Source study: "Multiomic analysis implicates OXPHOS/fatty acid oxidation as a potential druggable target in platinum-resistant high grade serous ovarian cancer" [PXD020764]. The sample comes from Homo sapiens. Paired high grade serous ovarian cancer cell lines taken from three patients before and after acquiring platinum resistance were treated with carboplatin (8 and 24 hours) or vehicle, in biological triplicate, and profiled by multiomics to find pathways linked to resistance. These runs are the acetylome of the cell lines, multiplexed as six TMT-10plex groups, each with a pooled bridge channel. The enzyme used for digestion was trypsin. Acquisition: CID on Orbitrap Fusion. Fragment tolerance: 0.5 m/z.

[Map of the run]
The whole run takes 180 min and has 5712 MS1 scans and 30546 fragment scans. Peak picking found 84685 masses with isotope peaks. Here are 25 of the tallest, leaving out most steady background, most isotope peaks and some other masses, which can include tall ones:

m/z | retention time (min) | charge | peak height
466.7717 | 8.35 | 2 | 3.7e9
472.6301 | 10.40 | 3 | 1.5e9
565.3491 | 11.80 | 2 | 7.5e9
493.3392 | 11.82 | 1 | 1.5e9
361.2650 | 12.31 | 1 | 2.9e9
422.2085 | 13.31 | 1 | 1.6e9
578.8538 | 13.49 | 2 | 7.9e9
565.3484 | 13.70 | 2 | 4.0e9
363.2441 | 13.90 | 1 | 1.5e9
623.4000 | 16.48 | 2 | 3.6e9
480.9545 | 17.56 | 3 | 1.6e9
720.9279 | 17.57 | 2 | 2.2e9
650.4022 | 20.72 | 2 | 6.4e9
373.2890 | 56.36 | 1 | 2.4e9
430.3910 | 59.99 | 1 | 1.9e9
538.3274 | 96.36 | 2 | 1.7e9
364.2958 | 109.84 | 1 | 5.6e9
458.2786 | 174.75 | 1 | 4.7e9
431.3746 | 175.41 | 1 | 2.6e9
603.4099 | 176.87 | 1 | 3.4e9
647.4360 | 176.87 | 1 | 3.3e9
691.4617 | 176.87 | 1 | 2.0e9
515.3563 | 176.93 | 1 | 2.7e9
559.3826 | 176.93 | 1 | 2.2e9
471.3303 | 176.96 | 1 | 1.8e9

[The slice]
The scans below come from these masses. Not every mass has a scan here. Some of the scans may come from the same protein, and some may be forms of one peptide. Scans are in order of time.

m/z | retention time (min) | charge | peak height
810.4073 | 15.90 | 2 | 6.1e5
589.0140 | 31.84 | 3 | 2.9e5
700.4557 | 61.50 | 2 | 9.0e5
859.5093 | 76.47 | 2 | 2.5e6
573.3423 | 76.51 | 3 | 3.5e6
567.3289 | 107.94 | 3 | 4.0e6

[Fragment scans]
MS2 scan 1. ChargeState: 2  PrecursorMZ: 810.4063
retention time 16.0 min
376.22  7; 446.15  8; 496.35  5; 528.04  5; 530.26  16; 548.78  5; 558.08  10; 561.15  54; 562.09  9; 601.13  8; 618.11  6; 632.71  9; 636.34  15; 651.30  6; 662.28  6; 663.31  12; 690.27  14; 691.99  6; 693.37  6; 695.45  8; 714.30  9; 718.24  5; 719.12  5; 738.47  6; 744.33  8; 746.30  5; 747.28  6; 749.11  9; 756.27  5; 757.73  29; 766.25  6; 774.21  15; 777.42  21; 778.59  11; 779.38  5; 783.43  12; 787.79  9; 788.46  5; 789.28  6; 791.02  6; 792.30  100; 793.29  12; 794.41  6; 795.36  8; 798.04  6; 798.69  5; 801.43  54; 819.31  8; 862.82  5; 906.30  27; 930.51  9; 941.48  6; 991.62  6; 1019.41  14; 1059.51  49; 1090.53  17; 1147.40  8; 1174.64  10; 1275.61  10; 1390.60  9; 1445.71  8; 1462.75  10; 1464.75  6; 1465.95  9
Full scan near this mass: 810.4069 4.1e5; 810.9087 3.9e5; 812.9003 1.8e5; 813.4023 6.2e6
Sequence: [TMT6plex]-SEDEESLAGQK[Acetyl]R
Confidence: 99%
Competing matches: none close
Source protein: Microspherule protein 1 (MCRS1, Q96EZ8)
Annotated peaks: b2 = 446.15 | y4 = 530.26 | b3 = 561.15 | b3 M+1 = 562.09 | a4 = 662.28 | b4 = 690.27 | y6 or b11-H2O^2 = 714.30 | y7-H2O = 783.43 | b5 = 819.31 | b6 = 906.30 | y8 = 930.51 | b7 = 1019.41 | y9 = 1059.51 | b8 = 1090.53 | b9 = 1147.40 | y10 = 1174.64 | b10 = 1275.61 | b11 = 1445.71

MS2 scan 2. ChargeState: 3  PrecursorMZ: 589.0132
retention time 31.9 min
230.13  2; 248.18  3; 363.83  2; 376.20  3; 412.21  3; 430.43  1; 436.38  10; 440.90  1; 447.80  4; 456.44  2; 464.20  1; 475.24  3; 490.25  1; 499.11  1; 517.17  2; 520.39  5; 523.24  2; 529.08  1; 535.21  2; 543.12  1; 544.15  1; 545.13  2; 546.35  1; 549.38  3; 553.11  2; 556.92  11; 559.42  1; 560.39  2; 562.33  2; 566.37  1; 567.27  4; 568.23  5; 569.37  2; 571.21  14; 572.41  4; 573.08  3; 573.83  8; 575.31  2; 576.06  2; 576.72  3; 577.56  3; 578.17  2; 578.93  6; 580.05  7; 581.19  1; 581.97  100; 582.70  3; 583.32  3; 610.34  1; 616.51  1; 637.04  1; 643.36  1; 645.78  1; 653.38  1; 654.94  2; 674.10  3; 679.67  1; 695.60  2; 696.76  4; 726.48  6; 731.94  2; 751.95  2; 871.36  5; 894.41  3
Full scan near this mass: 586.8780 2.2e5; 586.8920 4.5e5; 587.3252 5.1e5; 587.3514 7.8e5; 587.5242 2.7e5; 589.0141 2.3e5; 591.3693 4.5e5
Sequence: [TMT6plex]-EAPAQPAPEK[Acetyl]VK[TMT6plex]
Confidence: 95%
Competing matches: none close
Source protein: Splicing factor 3A subunit 2 (SF3A2, Q15428)
Annotated peaks: y1 = 376.20 | y5^2 = 436.38 | b7^2 = 447.80 | y2 = 475.24 | y7^2 = 520.39 | b7 = 894.41

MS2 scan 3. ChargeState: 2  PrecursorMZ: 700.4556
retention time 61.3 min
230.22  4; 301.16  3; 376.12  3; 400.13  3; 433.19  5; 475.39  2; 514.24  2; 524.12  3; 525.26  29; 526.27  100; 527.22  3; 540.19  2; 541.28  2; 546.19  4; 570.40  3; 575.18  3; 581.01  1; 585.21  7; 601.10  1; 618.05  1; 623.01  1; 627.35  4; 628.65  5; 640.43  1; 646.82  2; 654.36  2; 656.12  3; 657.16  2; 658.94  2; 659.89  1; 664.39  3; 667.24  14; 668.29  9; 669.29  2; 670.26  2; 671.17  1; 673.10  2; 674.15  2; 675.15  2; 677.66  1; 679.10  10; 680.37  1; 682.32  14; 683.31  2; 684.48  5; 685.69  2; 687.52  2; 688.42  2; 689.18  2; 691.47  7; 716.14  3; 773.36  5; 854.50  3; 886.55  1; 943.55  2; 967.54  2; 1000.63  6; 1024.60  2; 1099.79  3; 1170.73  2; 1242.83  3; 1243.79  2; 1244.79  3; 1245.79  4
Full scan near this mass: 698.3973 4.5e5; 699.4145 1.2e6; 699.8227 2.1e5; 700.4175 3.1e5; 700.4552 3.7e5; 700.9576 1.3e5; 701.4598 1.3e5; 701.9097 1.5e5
Sequence: [TMT6plex]-AVGGLGK[Acetyl]LGK[TMT6plex]
Confidence: 90%
Competing matches: none close
Source protein: Dermcidin (DCD, P81605), a common contaminant
Annotated peaks: b1 = 301.16 | y1 = 376.12 | b2 = 400.13 | y2 = 433.19 | y3 = 546.19 | b5 = 627.35 | b6 = 684.48 | prec-H2O^2 = 691.47 | y5 = 773.36 | b7 = 854.50 | b8 = 967.54 | y8 = 1000.63 | b9 = 1024.60 | y9 = 1099.79

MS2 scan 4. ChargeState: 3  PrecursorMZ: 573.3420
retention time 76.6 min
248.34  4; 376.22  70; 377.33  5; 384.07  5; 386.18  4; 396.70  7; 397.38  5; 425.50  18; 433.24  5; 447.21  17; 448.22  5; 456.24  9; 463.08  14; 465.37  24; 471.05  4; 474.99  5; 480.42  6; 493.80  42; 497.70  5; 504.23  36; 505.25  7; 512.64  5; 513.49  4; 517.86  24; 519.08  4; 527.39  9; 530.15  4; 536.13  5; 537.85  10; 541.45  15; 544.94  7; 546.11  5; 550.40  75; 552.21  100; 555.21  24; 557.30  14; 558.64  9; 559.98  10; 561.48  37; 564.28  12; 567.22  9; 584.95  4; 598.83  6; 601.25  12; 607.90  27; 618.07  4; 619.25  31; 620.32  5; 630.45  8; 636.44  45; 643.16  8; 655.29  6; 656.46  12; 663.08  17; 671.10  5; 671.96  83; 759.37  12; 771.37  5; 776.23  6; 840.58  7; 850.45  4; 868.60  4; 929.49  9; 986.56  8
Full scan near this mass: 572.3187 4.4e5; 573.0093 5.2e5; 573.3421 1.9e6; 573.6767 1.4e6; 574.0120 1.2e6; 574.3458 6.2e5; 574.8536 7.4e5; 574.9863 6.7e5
Sequence: [TMT6plex]-SSLLEK[Acetyl]GLDGAK[TMT6plex]
Confidence: 99%
Competing matches: none close
Source protein: Dermcidin (DCD, P81605), a common contaminant
Annotated peaks: y1 = 376.22 | y1 M+1 = 377.33 | y2 = 447.21 | y2 M+1 = 448.22 | b6-H2O^2 = 456.24 | b6^2 = 465.37 | y7^2 = 480.42 | b7^2 = 493.80 | y3 = 504.23 | y3 M+1 = 505.25 | b8-H2O^2 = 541.45 | y8^2 = 544.94 | b8^2 = 550.40 | prec-H2O^3 = 567.22 | y9^2 or y4-H2O = 601.25 | b9^2 = 607.90 | y4 = 619.25 | y4 M+1 = 620.32 | b4 = 630.45 | b10^2 = 636.44 | b11^2 = 671.96 | b5 = 759.37 | y6-H2O = 771.37 | b6 = 929.49 | b7 = 986.56

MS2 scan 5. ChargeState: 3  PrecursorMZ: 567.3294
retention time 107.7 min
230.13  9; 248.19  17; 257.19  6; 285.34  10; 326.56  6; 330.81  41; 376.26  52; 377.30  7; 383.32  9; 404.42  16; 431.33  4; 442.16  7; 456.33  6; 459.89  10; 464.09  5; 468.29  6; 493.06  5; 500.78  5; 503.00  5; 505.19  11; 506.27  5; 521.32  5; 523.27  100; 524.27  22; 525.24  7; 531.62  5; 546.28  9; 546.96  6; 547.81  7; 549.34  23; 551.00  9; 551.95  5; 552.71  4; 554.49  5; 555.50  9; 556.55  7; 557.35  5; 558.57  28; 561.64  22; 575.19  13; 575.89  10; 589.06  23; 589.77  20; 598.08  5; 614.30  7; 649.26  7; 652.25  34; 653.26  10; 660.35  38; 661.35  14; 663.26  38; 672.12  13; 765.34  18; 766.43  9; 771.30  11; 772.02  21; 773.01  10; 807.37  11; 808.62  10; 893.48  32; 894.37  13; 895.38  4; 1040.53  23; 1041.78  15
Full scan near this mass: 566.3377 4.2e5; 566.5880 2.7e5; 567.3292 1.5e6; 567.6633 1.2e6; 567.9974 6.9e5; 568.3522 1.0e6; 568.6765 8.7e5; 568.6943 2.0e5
Sequence: [TMT6plex]-QFFLQFHFK[TMT6plex]
Confidence: 99%
Competing matches: none close
Source protein: Splicing factor 3A subunit 2 (SF3A2, Q15428)
Annotated peaks: y3^2 = 330.81 | y1 = 376.26 | y1 M+1 = 377.30 | b4^2 = 383.32 | y4^2 = 404.42 | y5^2 = 468.29 | b2 or y2-H2O = 505.19 | y2 = 523.27 | y2 M+1 = 524.27 | prec-H2O^3 = 561.64 | b7^2 or y7-NH3^2 = 589.77 | b3 = 652.25 | b3 M+1 = 653.26 | y3 = 660.35 | y3 M+1 = 661.35 | b8^2 = 663.26 | y8^2 = 672.12 | b4 = 765.34 | b4 M+1 = 766.43 | y4 = 807.37 | b5 = 893.48 | b5 M+1 = 894.37 | b6 = 1040.53

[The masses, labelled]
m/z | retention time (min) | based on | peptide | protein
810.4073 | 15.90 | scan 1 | [TMT6plex]-SEDEESLAGQK[Acetyl]R | MCRS1
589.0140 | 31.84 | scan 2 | [TMT6plex]-EAPAQPAPEK[Acetyl]VK[TMT6plex] | SF3A2
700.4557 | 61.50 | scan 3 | [TMT6plex]-AVGGLGK[Acetyl]LGK[TMT6plex] | DCD, a contaminant
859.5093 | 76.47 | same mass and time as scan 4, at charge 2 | [TMT6plex]-SSLLEK[Acetyl]GLDGAK[TMT6plex] | DCD, a contaminant
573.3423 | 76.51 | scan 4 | [TMT6plex]-SSLLEK[Acetyl]GLDGAK[TMT6plex] | DCD, a contaminant
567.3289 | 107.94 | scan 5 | [TMT6plex]-QFFLQFHFK[TMT6plex] | SF3A2

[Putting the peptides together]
- Scans 2 and 5: 2 peptides of Splicing factor 3A subunit 2 (SF3A2, Q15428). These scans cover residues 92-103 and 205-213 of its 464 residues.
- Scans 3 and 4: 2 peptides of Dermcidin (DCD, P81605), a common contaminant. These scans cover residues 63-74 and 76-85 of its 110 residues.